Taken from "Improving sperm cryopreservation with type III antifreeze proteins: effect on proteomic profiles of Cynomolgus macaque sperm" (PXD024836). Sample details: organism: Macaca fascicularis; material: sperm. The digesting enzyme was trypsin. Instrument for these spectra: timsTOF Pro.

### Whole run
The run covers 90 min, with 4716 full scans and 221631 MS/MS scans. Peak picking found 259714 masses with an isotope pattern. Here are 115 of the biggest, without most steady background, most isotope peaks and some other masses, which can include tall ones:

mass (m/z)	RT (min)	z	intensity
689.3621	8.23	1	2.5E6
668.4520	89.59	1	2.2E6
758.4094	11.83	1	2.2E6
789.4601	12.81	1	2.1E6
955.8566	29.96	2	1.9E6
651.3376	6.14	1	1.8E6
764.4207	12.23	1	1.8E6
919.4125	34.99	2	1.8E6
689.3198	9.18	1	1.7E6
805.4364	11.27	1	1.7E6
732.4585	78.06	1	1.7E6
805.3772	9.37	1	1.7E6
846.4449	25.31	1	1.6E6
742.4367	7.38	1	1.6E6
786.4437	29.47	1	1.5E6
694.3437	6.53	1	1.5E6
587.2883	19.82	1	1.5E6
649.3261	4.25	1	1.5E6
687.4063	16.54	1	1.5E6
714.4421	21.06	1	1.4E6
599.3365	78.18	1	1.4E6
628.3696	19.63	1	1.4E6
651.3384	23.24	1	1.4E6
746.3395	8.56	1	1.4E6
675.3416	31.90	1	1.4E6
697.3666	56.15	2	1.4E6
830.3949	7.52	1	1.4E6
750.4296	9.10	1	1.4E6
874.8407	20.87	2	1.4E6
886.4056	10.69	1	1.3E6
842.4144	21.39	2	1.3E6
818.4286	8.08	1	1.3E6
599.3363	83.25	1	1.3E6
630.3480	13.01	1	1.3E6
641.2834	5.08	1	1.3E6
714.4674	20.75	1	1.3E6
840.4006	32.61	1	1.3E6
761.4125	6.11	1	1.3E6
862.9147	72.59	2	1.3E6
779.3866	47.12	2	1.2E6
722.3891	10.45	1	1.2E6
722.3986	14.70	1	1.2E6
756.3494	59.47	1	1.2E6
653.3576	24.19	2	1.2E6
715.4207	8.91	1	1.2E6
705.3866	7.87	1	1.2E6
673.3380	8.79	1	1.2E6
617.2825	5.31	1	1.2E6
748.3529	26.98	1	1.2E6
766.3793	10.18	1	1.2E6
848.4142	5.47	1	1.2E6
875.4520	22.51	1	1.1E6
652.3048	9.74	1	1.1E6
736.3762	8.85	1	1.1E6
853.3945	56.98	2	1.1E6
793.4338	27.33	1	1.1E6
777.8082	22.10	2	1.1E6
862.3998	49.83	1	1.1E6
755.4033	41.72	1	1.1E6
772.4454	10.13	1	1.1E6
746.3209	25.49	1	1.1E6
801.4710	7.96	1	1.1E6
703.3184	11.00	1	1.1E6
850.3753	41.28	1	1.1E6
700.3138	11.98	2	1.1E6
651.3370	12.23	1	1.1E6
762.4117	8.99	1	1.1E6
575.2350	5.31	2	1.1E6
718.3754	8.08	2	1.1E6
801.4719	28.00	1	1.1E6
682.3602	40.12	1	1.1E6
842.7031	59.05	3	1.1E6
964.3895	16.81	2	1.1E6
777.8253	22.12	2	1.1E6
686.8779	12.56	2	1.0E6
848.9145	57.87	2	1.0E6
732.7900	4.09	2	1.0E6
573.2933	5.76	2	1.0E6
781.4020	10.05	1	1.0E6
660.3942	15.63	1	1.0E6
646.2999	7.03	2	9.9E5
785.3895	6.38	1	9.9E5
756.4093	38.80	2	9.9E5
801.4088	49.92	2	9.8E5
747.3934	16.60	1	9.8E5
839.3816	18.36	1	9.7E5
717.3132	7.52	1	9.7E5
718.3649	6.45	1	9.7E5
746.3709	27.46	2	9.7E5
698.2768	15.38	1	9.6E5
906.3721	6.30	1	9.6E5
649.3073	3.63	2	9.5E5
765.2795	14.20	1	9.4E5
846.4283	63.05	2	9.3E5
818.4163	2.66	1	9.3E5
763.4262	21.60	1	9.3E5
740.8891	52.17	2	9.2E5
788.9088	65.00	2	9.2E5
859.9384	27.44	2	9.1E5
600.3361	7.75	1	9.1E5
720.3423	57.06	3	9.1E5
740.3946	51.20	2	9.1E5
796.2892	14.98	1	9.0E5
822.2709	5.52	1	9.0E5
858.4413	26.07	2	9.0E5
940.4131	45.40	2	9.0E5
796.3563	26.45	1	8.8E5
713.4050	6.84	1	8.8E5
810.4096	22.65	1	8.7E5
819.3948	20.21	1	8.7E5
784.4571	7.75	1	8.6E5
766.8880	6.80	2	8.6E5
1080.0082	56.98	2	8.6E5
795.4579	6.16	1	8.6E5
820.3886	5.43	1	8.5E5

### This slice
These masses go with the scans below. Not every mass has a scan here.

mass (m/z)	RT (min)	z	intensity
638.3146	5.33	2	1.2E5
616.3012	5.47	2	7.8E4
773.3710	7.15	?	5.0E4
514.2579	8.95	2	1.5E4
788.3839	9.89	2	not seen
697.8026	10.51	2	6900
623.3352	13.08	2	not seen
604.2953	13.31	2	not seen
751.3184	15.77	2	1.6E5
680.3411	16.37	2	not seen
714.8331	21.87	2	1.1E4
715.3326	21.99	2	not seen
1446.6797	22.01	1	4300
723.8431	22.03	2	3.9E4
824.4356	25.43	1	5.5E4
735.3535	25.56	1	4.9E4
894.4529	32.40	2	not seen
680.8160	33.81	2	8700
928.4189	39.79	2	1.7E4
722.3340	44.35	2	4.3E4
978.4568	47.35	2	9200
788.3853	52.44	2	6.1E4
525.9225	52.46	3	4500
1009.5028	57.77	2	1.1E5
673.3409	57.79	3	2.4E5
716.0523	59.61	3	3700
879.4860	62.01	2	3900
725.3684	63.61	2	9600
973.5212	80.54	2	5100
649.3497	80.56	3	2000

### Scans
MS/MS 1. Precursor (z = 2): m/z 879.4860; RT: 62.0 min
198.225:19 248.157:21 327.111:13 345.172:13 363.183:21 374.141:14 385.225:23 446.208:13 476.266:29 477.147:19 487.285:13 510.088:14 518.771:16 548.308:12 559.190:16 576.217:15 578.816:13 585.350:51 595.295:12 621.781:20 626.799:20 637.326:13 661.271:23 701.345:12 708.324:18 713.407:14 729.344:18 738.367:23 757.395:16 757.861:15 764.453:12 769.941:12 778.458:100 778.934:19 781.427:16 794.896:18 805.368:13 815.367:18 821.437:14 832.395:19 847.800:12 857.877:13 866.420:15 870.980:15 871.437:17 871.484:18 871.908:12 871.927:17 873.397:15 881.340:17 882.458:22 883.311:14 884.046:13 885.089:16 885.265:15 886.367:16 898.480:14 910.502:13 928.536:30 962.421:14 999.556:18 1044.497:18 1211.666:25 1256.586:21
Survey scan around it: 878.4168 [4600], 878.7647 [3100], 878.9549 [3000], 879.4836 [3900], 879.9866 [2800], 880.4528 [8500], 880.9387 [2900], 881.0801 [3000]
Interpretation: SDPILYRPVAVALDTK (tentative)
Ion assignments: 778.458 y14(2+), 476.266 y4, 1211.666 b11, 363.183 y3, 248.157 y2, 871.484 precursor-NH3(2+) isotope, 870.980 precursor-NH3(2+), 345.172 y3-H2O, 487.285 PILY internal, 769.941 y14-NH3(2+)

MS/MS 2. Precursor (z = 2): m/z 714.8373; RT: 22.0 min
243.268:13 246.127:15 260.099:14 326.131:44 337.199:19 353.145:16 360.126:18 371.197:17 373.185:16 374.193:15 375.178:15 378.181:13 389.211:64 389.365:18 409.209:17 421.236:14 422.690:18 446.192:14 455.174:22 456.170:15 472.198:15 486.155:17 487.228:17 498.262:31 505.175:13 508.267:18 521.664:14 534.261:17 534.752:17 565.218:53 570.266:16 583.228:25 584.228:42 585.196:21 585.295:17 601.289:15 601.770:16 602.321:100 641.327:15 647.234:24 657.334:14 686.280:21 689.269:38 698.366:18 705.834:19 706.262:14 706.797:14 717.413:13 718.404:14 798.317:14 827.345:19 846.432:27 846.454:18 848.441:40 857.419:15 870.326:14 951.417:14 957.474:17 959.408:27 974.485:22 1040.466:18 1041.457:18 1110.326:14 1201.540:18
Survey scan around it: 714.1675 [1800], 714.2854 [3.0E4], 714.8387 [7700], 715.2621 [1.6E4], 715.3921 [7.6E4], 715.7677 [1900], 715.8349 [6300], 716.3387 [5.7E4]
Interpretation: E(-h2o)VDEQMLNVQNK (speculative); else EVD(-h2o)EQMLNVQNK (speculative); else EVDE(-h2o)QMLNVQNK (speculative)
Localization is not certain.
Ion assignments, assuming the first: 602.321 y5, 389.211 y3, 565.218 b5-H2O, 326.131 b3, 583.228 b5, 455.174 b4, 974.485 y8, 705.834 precursor-H2O(2+), 827.345 b7, 1040.466 b9, 846.454 y7, 698.366 y6-NH3, 1201.540 y10-NH3, 487.228 QMLN internal, 585.295 y5-NH3, 957.474 y8-NH3, 373.185 QML internal, 472.198 VDEQ internal

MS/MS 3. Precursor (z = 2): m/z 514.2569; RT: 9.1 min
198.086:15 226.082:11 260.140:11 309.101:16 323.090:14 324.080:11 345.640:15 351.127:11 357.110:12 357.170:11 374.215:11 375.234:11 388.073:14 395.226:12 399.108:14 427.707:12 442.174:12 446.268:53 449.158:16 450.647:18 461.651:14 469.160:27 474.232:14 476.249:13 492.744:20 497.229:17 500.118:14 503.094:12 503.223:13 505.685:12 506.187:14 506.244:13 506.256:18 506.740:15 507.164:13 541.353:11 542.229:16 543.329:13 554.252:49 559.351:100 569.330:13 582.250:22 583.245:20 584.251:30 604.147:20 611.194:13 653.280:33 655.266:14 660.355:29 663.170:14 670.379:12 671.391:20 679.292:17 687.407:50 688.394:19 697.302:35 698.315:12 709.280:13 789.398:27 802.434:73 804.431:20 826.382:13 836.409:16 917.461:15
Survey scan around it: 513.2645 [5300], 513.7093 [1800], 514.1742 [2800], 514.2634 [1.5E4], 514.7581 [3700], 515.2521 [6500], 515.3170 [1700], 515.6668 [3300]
Interpretation: QD(-h2o)DQLAVTR (fair)
Ion assignments: 559.351 y5, 802.434 y7, 446.268 y4, 687.407 y6, 554.252 a5, 653.280 b6, 469.160 b4, 582.250 b5, 198.086 a2, 323.090 b3-H2O, 670.379 y6-NH3, 357.170 DQL internal, 375.234 y3, 324.080 b3-NH3, 226.082 b2

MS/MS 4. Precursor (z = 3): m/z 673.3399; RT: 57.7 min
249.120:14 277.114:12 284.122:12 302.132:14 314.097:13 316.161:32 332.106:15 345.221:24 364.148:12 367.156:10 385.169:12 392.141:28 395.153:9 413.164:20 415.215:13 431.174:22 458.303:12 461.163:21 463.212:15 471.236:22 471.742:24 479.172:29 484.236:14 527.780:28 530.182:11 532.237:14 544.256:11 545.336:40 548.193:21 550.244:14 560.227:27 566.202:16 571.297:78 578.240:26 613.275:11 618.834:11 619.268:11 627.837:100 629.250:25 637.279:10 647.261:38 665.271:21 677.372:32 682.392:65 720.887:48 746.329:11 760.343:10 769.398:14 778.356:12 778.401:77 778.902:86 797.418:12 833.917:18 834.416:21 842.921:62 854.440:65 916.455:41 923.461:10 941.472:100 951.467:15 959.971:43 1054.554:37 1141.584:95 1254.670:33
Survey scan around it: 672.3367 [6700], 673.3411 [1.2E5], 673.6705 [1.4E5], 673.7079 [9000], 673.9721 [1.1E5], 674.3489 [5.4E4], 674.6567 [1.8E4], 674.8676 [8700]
Interpretation: VSFEDSVISLSGDHSIIGR (firm)
Ion assignments: 627.837 y12(2+), 941.472 y9, 1141.584 y11, 778.902 y15(2+) isotope, 571.297 y11(2+), 778.401 y15(2+), 854.440 y8, 682.392 y6, 842.921 y16(2+), 720.887 y14(2+), 959.971 y18(2+), 916.455 y17(2+), 545.336 y5, 647.261 b6-H2O, 1054.554 y10, 1254.670 y12, 677.372 y13(2+), 316.161 b3-H2O, 479.172 SFED internal, 527.780 y10(2+), 392.141 FED internal, 560.227 b5-H2O, 578.240 b5, 345.221 y3, 471.742 y9(2+) isotope, 471.236 y9(2+), 431.174 EDSV internal, 834.416 y16-H2O(2+) isotope, 665.271 b6, 833.917 y16-H2O(2+), 463.212 b4, 332.106 EDS internal, 769.398 y15-H2O(2+), 249.120 FE-CO internal, 302.132 DSV internal, 550.244 a5, 415.215 DSVI internal, 314.097 EDS-H2O internal, 458.303 y4, 277.114 FE internal, 284.122 DSV-H2O internal, 364.148 SFE internal, 797.418 y7, 746.329 b7-H2O, 618.834 y12-H2O(2+), 923.461 y9-H2O, 637.279 a6

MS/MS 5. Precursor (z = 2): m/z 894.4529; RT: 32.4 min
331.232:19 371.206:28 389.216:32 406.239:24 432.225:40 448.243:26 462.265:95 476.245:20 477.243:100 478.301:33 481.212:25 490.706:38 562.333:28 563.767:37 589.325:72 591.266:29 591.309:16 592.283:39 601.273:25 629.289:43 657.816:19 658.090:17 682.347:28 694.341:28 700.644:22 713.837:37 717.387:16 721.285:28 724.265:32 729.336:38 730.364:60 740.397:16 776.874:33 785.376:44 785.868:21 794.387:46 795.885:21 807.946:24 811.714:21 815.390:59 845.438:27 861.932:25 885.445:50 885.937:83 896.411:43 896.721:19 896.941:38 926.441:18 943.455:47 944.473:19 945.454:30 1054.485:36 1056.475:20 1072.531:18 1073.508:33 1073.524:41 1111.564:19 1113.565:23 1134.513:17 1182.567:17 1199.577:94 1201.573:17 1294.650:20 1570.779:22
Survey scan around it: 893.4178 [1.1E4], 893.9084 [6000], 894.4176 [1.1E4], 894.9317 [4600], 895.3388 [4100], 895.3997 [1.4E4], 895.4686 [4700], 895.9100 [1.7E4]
Interpretation: SLQFLQQQHSEMLAK (firm)
Ion assignments: 462.265 y4, 1199.577 y10, 885.937 precursor-NH3(2+), 589.325 b5, 730.364 y12(2+), 815.390 y7, 885.445 precursor-H2O(2+), 943.455 y8, 794.387 y13(2+), 785.376 y13-H2O(2+), 729.336 b12(2+), 1054.485 y9-NH3, 776.874 b13-H2O(2+), 389.216 LQF internal, 845.438 b7, 481.212 QQHS internal, 1570.779 b13, 785.868 b13(2+), 476.245 b4, 1294.650 y11-H2O, 331.232 y3, 926.441 y8-NH3, 1182.567 y10-NH3, 591.309 y5, 717.387 b6

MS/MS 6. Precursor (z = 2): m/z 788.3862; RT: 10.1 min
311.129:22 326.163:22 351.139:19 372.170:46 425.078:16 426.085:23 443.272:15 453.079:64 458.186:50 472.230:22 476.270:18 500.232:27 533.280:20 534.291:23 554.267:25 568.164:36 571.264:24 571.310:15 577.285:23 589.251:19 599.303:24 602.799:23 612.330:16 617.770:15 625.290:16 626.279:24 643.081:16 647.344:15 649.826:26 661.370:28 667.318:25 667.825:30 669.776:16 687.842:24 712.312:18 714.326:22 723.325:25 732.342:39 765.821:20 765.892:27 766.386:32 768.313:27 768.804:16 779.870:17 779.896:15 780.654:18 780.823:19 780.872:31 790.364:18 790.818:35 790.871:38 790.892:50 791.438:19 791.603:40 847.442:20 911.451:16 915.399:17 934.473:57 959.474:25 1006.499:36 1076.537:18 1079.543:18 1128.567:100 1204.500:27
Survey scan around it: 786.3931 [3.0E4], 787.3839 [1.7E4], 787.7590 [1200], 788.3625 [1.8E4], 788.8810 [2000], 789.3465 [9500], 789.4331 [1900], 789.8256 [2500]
Interpretation: LEEQAASADKPNFR (firm)
Ion assignments: 934.473 y8, 458.186 EEQA internal, 372.170 b3, 667.825 y12(2+) isotope, 661.370 y5, 500.232 b4, 667.318 y12(2+), 723.325 y13-NH3(2+), 571.264 b5, 602.799 y11(2+), 533.280 y4, 847.442 y7, 712.312 b7-NH3, 1076.537 y10, 779.870 precursor-NH3(2+), 915.399 b9, 625.290 b6-NH3

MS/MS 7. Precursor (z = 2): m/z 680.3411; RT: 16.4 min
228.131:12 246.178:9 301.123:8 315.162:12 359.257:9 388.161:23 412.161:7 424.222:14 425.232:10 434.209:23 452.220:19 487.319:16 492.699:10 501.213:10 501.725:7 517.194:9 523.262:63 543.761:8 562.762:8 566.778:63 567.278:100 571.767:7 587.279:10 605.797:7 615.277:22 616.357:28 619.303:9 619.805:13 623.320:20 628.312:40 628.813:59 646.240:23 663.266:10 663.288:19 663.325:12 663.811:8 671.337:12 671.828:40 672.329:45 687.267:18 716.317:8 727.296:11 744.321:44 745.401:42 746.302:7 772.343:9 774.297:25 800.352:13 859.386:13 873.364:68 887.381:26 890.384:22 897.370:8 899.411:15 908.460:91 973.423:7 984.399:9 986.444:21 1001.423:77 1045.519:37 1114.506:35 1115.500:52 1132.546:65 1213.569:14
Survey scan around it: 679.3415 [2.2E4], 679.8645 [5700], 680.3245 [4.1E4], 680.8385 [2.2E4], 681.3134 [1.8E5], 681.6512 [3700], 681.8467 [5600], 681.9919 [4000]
Interpretation: NISHYEEQLVK (firm)
Ion assignments: 908.460 y7, 1001.423 b8, 873.364 b7, 1132.546 y9, 566.778 y9(2+), 523.262 y8(2+), 672.329 precursor-NH3(2+) isotope, 744.321 b6, 745.401 y6, 671.828 precursor-NH3(2+), 1045.519 y8, 1114.506 b9, 616.357 y5, 434.209 b4-H2O, 615.277 b5, 623.320 y10(2+), 452.220 b4, 487.319 y4, 1213.569 b10, 424.222 a4, 228.131 b2, 315.162 b3, 671.337 precursor-H2O(2+), 727.296 b6-NH3, 501.213 b8(2+), 492.699 b8-NH3(2+), 246.178 y2, 517.194 SHYE internal, 984.399 b8-NH3, 359.257 y3, 301.123 HY internal, 973.423 a8

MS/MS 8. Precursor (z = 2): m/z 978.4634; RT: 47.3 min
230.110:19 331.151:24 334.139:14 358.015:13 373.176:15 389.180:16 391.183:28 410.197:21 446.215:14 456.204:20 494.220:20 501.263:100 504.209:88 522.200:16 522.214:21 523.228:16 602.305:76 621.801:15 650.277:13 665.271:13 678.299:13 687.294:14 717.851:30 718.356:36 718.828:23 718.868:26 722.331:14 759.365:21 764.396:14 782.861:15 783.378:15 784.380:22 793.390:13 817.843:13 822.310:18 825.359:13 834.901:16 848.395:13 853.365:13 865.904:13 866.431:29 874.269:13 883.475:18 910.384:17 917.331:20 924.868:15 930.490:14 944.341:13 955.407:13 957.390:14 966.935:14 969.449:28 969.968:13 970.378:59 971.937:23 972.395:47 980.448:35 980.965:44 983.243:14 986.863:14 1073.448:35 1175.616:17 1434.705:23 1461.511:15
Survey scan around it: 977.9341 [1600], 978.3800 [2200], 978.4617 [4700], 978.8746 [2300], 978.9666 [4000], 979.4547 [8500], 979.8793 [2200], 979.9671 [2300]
Interpretation: TTSTMPYQYPALTPEQK (fair)
Ion assignments: 501.263 y4, 504.209 b5-H2O, 602.305 y5, 718.356 y12(2+) isotope, 1073.448 b9, 717.851 y12(2+), 969.449 precursor-H2O(2+), 1434.705 y12, 522.214 b5, 494.220 a5, 456.204 TPEQ internal, 883.475 y8, 910.384 b8, 389.180 PYQ internal, 783.378 y13(2+)

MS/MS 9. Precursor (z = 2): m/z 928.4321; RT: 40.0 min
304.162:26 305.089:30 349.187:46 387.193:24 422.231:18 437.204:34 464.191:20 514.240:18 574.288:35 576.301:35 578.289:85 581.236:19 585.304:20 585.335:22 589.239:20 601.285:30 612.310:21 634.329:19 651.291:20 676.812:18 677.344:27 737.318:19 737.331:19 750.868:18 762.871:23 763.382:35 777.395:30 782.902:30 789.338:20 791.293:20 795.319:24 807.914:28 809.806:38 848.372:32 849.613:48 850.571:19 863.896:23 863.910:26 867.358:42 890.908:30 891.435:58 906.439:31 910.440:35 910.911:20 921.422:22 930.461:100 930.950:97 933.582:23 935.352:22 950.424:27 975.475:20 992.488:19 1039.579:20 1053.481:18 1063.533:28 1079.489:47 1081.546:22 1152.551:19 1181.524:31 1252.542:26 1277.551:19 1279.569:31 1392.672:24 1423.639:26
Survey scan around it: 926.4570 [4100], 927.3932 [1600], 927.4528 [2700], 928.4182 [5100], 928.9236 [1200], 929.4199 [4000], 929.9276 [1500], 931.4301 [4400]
Interpretation: no confident match

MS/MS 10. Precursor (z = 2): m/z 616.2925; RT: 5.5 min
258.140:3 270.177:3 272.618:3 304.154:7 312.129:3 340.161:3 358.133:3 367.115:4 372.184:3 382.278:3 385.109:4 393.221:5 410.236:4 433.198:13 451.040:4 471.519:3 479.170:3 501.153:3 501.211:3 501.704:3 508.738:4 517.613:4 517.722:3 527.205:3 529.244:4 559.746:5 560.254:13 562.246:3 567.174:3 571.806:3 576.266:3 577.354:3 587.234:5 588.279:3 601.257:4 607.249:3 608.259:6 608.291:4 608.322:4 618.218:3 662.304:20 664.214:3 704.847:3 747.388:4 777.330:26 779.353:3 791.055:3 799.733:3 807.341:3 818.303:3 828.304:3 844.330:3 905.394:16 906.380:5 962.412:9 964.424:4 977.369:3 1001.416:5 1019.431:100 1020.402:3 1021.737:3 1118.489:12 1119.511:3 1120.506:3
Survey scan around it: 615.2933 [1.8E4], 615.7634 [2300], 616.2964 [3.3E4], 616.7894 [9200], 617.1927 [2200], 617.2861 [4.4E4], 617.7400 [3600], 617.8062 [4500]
Interpretation: IVGGQDTQEER (firm)
Ion assignments: 1019.431 y9, 777.330 y6, 662.304 y5, 905.394 y7, 433.198 y3, 1118.489 y10, 962.412 y8, 304.154 y2, 559.746 y10(2+), 1001.416 y9-H2O, 358.133 GGQD internal, 501.211 y9-H2O(2+), 501.704 y9-NH3(2+), 270.177 b3

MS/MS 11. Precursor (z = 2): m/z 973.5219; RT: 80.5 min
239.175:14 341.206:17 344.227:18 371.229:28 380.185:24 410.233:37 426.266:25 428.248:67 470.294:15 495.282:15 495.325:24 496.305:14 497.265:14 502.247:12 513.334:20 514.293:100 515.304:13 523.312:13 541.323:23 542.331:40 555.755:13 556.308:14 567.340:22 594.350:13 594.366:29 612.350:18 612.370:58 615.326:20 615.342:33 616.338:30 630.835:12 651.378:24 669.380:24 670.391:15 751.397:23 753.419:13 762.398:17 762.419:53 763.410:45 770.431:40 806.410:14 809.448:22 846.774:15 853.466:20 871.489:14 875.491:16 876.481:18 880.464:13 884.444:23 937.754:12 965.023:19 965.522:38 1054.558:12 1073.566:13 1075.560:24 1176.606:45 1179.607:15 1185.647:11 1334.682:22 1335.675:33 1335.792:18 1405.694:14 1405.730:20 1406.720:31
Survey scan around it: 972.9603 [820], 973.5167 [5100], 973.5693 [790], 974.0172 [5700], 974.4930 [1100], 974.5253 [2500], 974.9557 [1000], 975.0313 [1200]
Interpretation: SVAAVLAGTTEAIFTPLER (firm)
Ion assignments: 514.293 y4, 428.248 b5, 612.370 b7, 762.419 y6, 1176.606 y10, 770.431 b9, 965.522 precursor-NH3(2+) isotope, 410.233 b5-H2O, 1335.675 y12 isotope, 615.342 y5, 594.366 b7-H2O, 669.380 b8, 651.378 b8-H2O, 1075.560 y9, 541.323 b6, 751.397 y14-NH3(2+), 809.448 y15(2+), 1334.682 y12, 853.466 b10-H2O, 1405.730 y13, 513.334 a6, 965.023 precursor-NH3(2+), 875.491 y7, 871.489 b10, 497.265 y4-NH3, 880.464 y17(2+), 523.312 b6-H2O, 630.835 y11-NH3(2+)

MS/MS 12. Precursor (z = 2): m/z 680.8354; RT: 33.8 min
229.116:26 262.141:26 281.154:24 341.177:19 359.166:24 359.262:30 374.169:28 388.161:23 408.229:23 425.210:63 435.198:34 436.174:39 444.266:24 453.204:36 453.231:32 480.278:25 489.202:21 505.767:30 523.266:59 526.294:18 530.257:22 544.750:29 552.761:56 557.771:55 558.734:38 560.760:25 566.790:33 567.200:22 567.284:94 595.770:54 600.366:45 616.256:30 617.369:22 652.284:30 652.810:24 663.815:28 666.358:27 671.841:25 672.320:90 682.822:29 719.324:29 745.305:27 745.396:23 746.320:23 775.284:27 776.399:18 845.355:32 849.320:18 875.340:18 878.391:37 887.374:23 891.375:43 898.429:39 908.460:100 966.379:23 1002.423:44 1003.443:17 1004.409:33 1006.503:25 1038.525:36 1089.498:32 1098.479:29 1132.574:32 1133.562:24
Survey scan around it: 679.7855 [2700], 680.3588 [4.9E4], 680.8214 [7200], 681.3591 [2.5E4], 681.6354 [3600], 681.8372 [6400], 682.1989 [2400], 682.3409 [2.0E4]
Compared with scan 7, this peptide measures about 0.99 Da heavier. Shared peaks include that scan's y3, y6, y7, y8(2+) and y9(2+). Moved by the same mass: scan 7's b2 to 229.116, b4 to 453.204, b5 to 616.256, b6 to 745.305, b8 to 1002.423.
Interpretation: N(deam)ISHYEEQLVK (firm)
Ion assignments: 908.460 y7, 672.320 precursor-NH3(2+), 425.210 a4, 523.266 y8(2+), 557.771 y9-H2O(2+), 1002.423 b8, 436.174 b4-NH3, 453.204 b4, 435.198 b4-H2O, 566.790 y9(2+), 1132.574 y9, 359.262 y3, 616.256 b5, 1098.479 b9-NH3, 745.305 b6, 229.116 b2, 671.841 precursor-H2O(2+), 388.161 SHY internal, 745.396 y6

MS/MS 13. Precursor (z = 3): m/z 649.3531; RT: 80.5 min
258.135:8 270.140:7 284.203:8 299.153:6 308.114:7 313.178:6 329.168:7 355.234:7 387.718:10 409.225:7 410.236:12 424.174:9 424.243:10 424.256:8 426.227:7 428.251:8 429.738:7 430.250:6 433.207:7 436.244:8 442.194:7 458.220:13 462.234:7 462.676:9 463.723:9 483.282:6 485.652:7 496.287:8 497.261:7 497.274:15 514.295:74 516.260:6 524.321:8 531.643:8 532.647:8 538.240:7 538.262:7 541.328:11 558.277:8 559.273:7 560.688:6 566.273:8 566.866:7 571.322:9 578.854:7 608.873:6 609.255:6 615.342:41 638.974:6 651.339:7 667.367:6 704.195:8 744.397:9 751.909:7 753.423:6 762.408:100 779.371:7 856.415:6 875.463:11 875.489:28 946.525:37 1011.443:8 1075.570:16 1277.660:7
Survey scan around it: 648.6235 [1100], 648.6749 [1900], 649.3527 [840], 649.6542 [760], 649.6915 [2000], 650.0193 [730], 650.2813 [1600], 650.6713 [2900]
The same neutral mass as scan 11, at another charge and at about the same time. Recurring here: scan 11's b5, b6, y4, y5, y6, y7 and y9.
Interpretation: SVAAVLAGTTEAIFTPLER (firm)
Ion assignments: 762.408 y6, 514.295 y4, 615.342 y5, 946.525 y8, 875.489 y7, 1075.570 y9, 497.274 y4-NH3, 410.236 b5-H2O, 541.328 b6, 744.397 y6-H2O, 496.287 y4-H2O, 428.251 b5, 429.738 y7-NH3(2+), 1277.660 y11

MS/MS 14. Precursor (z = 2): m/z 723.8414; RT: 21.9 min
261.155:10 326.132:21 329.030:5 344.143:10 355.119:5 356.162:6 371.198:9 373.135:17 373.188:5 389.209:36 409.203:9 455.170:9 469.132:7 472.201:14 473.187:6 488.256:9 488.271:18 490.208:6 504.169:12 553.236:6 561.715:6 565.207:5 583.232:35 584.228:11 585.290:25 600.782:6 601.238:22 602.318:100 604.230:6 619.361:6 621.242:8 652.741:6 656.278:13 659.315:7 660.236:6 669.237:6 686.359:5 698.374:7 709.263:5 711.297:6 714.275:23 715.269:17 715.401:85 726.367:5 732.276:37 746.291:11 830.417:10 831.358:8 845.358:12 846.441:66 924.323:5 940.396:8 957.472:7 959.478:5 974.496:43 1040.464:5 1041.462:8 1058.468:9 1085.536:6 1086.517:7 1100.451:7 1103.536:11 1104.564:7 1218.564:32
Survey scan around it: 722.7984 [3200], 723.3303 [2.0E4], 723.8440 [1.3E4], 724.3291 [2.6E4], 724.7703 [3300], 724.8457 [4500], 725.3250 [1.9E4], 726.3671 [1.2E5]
Interpretation: EVDEQMLNVQNK (firm)
Ion assignments: 602.318 y5, 715.401 y6, 846.441 y7, 974.496 y8, 732.276 b6, 389.209 y3, 583.232 b5-H2O, 1218.564 y10, 585.290 y5-NH3, 601.238 b5, 326.132 b3-H2O, 488.271 y4, 472.201 VDEQ internal, 504.169 DEQM internal, 845.358 b7, 1103.536 y9, 344.143 b3, 261.155 y2, 371.198 y3-H2O, 455.170 b4-H2O, 1058.468 b9, 698.374 y6-NH3, 1086.517 y9-NH3, 957.472 y8-NH3, 659.315 y11(2+), 473.187 b4, 600.782 y10-H2O(2+), 1085.536 y9-H2O, 373.188 QML internal, 1040.464 b9-H2O

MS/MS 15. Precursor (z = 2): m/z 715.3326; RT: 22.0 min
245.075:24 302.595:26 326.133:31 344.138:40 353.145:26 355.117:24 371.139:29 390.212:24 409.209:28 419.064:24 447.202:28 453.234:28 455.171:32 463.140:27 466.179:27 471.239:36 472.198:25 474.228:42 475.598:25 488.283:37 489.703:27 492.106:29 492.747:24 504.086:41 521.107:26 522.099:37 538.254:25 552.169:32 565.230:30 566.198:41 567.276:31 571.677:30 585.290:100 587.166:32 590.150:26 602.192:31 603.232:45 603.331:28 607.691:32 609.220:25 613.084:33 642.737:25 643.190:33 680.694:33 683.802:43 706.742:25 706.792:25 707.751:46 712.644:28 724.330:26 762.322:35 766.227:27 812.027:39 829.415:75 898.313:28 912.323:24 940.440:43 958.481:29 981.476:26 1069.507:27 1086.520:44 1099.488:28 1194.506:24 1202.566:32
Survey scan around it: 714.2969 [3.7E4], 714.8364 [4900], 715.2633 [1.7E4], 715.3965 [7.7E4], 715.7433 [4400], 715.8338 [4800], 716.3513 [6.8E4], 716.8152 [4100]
Interpretation: EVDEQMLN(-nh3)VQNK (speculative)
Ion assignments: 585.290 y5, 829.415 y7, 1086.520 y9, 940.440 y8-NH3, 488.283 y4, 455.171 b4-H2O, 326.133 b3-H2O, 1069.507 y9-NH3

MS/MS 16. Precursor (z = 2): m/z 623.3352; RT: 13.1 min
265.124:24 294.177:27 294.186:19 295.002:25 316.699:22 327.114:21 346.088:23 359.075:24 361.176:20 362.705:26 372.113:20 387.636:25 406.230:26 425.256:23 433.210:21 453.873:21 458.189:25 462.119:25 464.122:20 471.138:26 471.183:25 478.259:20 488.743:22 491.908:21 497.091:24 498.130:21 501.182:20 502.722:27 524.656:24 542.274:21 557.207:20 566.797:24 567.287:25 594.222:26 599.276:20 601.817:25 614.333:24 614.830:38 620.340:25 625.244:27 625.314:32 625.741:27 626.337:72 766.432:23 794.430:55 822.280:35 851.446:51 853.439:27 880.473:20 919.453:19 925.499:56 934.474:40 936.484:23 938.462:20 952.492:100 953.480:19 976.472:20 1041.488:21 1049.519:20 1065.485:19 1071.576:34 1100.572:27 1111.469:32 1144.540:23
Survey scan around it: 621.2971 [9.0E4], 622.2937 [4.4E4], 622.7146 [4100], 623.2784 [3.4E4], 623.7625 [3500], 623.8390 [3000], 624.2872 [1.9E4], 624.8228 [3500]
Interpretation: LRPVC(cam)PAGTFK (firm)
Ion assignments: 952.492 b9, 626.337 b5, 794.430 b7, 851.446 b8, 934.474 b9-H2O, 614.830 precursor-NH3(2+), 294.177 y2, 620.340 y6, 566.797 y10(2+), 614.333 precursor-H2O(2+), 766.432 a7, 488.743 y9(2+), 976.472 y9

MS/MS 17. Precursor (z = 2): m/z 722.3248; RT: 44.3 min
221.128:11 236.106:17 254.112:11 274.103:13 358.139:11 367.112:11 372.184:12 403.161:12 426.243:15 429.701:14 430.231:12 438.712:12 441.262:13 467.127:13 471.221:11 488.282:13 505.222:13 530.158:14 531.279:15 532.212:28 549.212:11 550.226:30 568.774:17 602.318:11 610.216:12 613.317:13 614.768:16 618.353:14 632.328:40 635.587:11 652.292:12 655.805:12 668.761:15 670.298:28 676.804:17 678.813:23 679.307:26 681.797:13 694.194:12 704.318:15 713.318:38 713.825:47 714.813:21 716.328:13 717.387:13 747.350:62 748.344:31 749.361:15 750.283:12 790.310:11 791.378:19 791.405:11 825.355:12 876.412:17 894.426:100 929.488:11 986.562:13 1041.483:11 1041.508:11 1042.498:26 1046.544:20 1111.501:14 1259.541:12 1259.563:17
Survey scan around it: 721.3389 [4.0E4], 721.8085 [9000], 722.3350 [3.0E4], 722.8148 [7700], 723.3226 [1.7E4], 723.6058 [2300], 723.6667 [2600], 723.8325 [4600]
Interpretation: SPMSFFDTTPTGR (firm)
Ion assignments: 894.426 y8, 747.350 y7, 713.825 precursor-NH3(2+), 632.328 y6, 713.318 precursor-H2O(2+), 550.226 b5, 670.298 y12-NH3(2+), 532.212 b5-H2O, 678.813 y12(2+), 1259.563 y11, 876.412 y8-H2O, 531.279 y5, 1111.501 y10-NH3, 438.712 y8-H2O(2+), 430.231 y4, 403.161 b4, 1041.508 y9

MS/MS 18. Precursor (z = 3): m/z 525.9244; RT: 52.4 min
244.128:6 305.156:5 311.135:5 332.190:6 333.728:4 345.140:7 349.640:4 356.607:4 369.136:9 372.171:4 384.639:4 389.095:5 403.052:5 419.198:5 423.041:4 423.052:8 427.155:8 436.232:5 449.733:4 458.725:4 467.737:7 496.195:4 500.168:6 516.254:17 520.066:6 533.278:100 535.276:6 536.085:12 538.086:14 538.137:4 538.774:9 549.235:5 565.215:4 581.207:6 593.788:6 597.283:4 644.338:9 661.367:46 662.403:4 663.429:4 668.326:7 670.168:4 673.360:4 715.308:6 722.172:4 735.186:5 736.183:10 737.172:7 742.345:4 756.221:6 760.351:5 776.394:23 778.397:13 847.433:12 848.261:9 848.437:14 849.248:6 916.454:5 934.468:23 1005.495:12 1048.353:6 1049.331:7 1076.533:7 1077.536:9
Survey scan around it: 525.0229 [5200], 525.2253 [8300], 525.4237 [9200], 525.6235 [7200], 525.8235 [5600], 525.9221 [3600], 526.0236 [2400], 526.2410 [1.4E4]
Same neutral mass as scan 6, in a different charge state, but 42 min later. Shared peaks include that scan's b3, y4, y5, y7, y8 and y10.
Interpretation: LEEQAASADKPNFR (firm)
Ion assignments: 533.278 y4, 661.367 y5, 776.394 y6, 934.468 y8, 516.254 y4-NH3, 847.433 y7, 1005.495 y9, 1077.536 y10 isotope, 644.338 y5-NH3, 538.774 y10(2+), 1076.533 y10, 345.140 ASAD internal, 467.737 y8(2+), 593.788 y11-H2O(2+), 244.128 DK internal, 436.232 y3, 916.454 y8-H2O, 419.198 y3-NH3, 305.156 y2-NH3, 372.171 b3, 458.725 y8-H2O(2+)

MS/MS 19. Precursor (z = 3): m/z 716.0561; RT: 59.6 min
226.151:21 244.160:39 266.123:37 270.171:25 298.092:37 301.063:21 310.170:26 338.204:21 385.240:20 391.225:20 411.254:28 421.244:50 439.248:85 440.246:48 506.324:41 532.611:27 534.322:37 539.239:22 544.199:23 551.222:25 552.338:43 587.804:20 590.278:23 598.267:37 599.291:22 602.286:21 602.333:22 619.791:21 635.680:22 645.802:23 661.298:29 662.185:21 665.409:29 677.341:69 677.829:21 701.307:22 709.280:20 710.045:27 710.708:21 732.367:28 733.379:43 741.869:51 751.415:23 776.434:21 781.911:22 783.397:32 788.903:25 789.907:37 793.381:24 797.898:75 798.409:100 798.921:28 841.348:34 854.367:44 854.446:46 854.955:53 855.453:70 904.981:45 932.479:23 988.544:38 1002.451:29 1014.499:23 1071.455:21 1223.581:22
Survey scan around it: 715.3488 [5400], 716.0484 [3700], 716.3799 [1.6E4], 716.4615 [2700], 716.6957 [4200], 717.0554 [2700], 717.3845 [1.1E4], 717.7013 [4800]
Interpretation: (pyro)-EILTLLQGVHQGAGFQDIPK (tentative)
Ion assignments: 439.248 b4, 797.898 y15(2+), 855.453 y16(2+) 2nd isotope, 677.341 y13(2+), 854.955 y16(2+) isotope, 421.244 b4-H2O, 854.446 y16(2+), 904.981 y17(2+), 552.338 b5, 244.160 y2, 534.322 b5-H2O, 665.409 b6, 411.254 a4, 732.367 y14-H2O(2+), 710.045 precursor-H2O(3+), 788.903 y15-H2O(2+), 932.479 y9, 599.291 y11(2+), 338.204 b3, 776.434 b7-NH3, 226.151 y2-H2O

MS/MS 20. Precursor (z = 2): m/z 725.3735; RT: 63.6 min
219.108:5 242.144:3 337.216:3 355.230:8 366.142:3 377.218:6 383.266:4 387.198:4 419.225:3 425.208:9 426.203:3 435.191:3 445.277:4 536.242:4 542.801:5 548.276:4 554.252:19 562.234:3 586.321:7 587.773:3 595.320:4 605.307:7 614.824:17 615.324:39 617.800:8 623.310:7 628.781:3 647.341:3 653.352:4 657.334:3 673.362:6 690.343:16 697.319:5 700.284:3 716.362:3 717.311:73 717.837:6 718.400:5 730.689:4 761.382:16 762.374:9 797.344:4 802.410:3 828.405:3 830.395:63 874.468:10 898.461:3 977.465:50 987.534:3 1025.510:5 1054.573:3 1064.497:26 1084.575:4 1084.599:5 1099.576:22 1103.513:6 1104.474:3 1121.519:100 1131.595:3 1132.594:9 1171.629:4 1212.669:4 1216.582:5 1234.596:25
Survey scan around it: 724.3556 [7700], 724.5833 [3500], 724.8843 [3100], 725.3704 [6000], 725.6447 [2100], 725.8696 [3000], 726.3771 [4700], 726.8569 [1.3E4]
Interpretation: FMSPLLAPDSMLK (tentative)
Ion assignments: 761.382 y7, 690.343 y6, 874.468 y8, 586.321 y11(2+), 1084.599 y10, 542.801 y10(2+), 1171.629 y11, 716.362 precursor-H2O(2+), 366.142 b3, 987.534 y9

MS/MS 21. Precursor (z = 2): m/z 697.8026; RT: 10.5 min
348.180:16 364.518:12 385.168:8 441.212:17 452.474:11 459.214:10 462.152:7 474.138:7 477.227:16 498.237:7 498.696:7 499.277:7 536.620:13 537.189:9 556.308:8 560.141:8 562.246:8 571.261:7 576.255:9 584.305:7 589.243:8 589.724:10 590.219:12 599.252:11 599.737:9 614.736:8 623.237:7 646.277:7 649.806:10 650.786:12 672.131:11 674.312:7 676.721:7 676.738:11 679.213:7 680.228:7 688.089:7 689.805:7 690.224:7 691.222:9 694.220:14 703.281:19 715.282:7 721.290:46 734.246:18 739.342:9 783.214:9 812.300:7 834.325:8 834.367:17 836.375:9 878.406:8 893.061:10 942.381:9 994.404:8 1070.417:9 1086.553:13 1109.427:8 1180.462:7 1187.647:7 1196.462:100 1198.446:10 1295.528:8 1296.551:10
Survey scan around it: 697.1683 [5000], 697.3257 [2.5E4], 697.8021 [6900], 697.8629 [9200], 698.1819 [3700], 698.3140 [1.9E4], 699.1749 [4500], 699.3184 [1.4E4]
Interpretation: VVSDC(cam)LEDESNK (firm)
Ion assignments: 1196.462 y10, 721.290 y6, 703.281 y6-H2O, 834.367 y7, 477.227 y4, 348.180 y3, 590.219 y10-NH3(2+), 459.214 y4-H2O, 589.724 y10-H2O(2+), 1109.427 y9, 1295.528 y11, 994.404 y8, 674.312 b6

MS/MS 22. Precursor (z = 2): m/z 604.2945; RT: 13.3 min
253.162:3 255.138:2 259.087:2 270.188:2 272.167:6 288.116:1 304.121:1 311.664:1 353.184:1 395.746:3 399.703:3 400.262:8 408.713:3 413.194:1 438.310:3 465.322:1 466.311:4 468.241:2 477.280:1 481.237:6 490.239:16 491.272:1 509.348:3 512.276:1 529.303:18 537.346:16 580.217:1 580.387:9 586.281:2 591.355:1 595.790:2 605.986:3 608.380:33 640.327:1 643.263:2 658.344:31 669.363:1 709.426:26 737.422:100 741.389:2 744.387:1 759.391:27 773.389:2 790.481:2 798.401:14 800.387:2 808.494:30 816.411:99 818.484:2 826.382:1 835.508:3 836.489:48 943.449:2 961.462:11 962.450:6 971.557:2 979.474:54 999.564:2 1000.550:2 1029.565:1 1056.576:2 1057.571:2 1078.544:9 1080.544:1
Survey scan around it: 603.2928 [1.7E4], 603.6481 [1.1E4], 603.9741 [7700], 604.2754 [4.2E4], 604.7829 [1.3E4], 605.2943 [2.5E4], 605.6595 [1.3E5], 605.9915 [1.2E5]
Interpretation: EVYGTEEKPR (firm)
Ion assignments: 816.411 y7, 979.474 y8, 658.344 y5, 759.391 y6, 529.303 y4, 490.239 y8(2+), 798.401 y7-H2O, 961.462 y8-H2O, 1078.544 y9, 400.262 y3, 272.167 y2, 481.237 y8-H2O(2+), 962.450 y8-NH3, 408.713 y7(2+), 399.703 y7-H2O(2+), 741.389 y6-H2O, 288.116 GTE internal, 512.276 y4-NH3

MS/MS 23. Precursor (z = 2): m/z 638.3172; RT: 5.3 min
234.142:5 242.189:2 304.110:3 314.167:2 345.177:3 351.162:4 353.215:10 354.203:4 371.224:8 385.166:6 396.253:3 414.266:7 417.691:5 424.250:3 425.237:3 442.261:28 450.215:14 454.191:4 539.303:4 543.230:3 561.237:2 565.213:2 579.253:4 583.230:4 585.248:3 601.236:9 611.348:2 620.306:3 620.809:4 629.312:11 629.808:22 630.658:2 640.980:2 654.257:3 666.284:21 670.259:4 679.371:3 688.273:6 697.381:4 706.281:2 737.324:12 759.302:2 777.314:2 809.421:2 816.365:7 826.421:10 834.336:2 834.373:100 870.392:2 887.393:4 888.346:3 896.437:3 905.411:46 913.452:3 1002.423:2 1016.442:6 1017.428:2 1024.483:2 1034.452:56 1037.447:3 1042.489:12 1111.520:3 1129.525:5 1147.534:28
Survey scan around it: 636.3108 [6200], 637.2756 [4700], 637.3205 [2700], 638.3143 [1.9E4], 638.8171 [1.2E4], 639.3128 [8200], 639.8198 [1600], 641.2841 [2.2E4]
Interpretation: KLEAPASESESK (firm)
Ion assignments: 834.373 y8, 1034.452 y10, 905.411 y9, 442.261 b4, 1147.534 y11, 629.808 precursor-NH3(2+), 666.284 y6, 450.215 y4, 737.324 y7, 1042.489 b10, 629.312 precursor-H2O(2+), 353.215 b3-H2O, 826.421 b8, 601.236 PASESE internal, 371.224 b3, 816.365 y8-H2O, 414.266 a4, 385.166 PASE internal, 1016.442 y10-H2O, 417.691 y8(2+), 1129.525 b11, 234.142 y2, 354.203 b3-NH3, 697.381 b7, 579.253 y5, 887.393 y9-H2O, 304.110 SES internal, 425.237 b4-NH3, 913.452 b9, 424.250 b4-H2O, 1111.520 b11-H2O, 679.371 b7-H2O, 1017.428 y10-NH3, 1024.483 b10-H2O, 314.167 LEA internal

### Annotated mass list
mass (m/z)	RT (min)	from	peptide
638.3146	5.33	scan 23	KLEAPASESESK
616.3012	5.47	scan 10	IVGGQDTQEER
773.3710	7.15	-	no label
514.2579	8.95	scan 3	QD(-h2o)DQLAVTR (uncertain)
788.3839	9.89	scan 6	LEEQAASADKPNFR
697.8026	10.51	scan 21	VVSDC(cam)LEDESNK
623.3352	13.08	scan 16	LRPVC(cam)PAGTFK
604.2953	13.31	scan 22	EVYGTEEKPR
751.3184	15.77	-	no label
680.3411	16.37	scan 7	NISHYEEQLVK
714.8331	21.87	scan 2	E(-h2o)VDEQMLNVQNK (only a guess)
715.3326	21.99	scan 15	EVDEQMLN(-nh3)VQNK (only a guess)
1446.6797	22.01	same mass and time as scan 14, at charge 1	EVDEQMLNVQNK
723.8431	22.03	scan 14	EVDEQMLNVQNK
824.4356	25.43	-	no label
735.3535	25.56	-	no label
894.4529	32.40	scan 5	SLQFLQQQHSEMLAK
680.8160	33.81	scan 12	N(deam)ISHYEEQLVK
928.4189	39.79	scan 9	no label
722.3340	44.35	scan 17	SPMSFFDTTPTGR
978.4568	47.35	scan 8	TTSTMPYQYPALTPEQK (uncertain)
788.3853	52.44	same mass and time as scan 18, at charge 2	LEEQAASADKPNFR
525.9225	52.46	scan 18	LEEQAASADKPNFR
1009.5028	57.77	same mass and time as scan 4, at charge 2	VSFEDSVISLSGDHSIIGR
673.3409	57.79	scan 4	VSFEDSVISLSGDHSIIGR
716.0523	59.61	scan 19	(pyro)-EILTLLQGVHQGAGFQDIPK (only a guess)
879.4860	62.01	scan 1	SDPILYRPVAVALDTK (uncertain)
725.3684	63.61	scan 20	FMSPLLAPDSMLK (uncertain)
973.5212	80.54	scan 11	SVAAVLAGTTEAIFTPLER
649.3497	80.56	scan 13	SVAAVLAGTTEAIFTPLER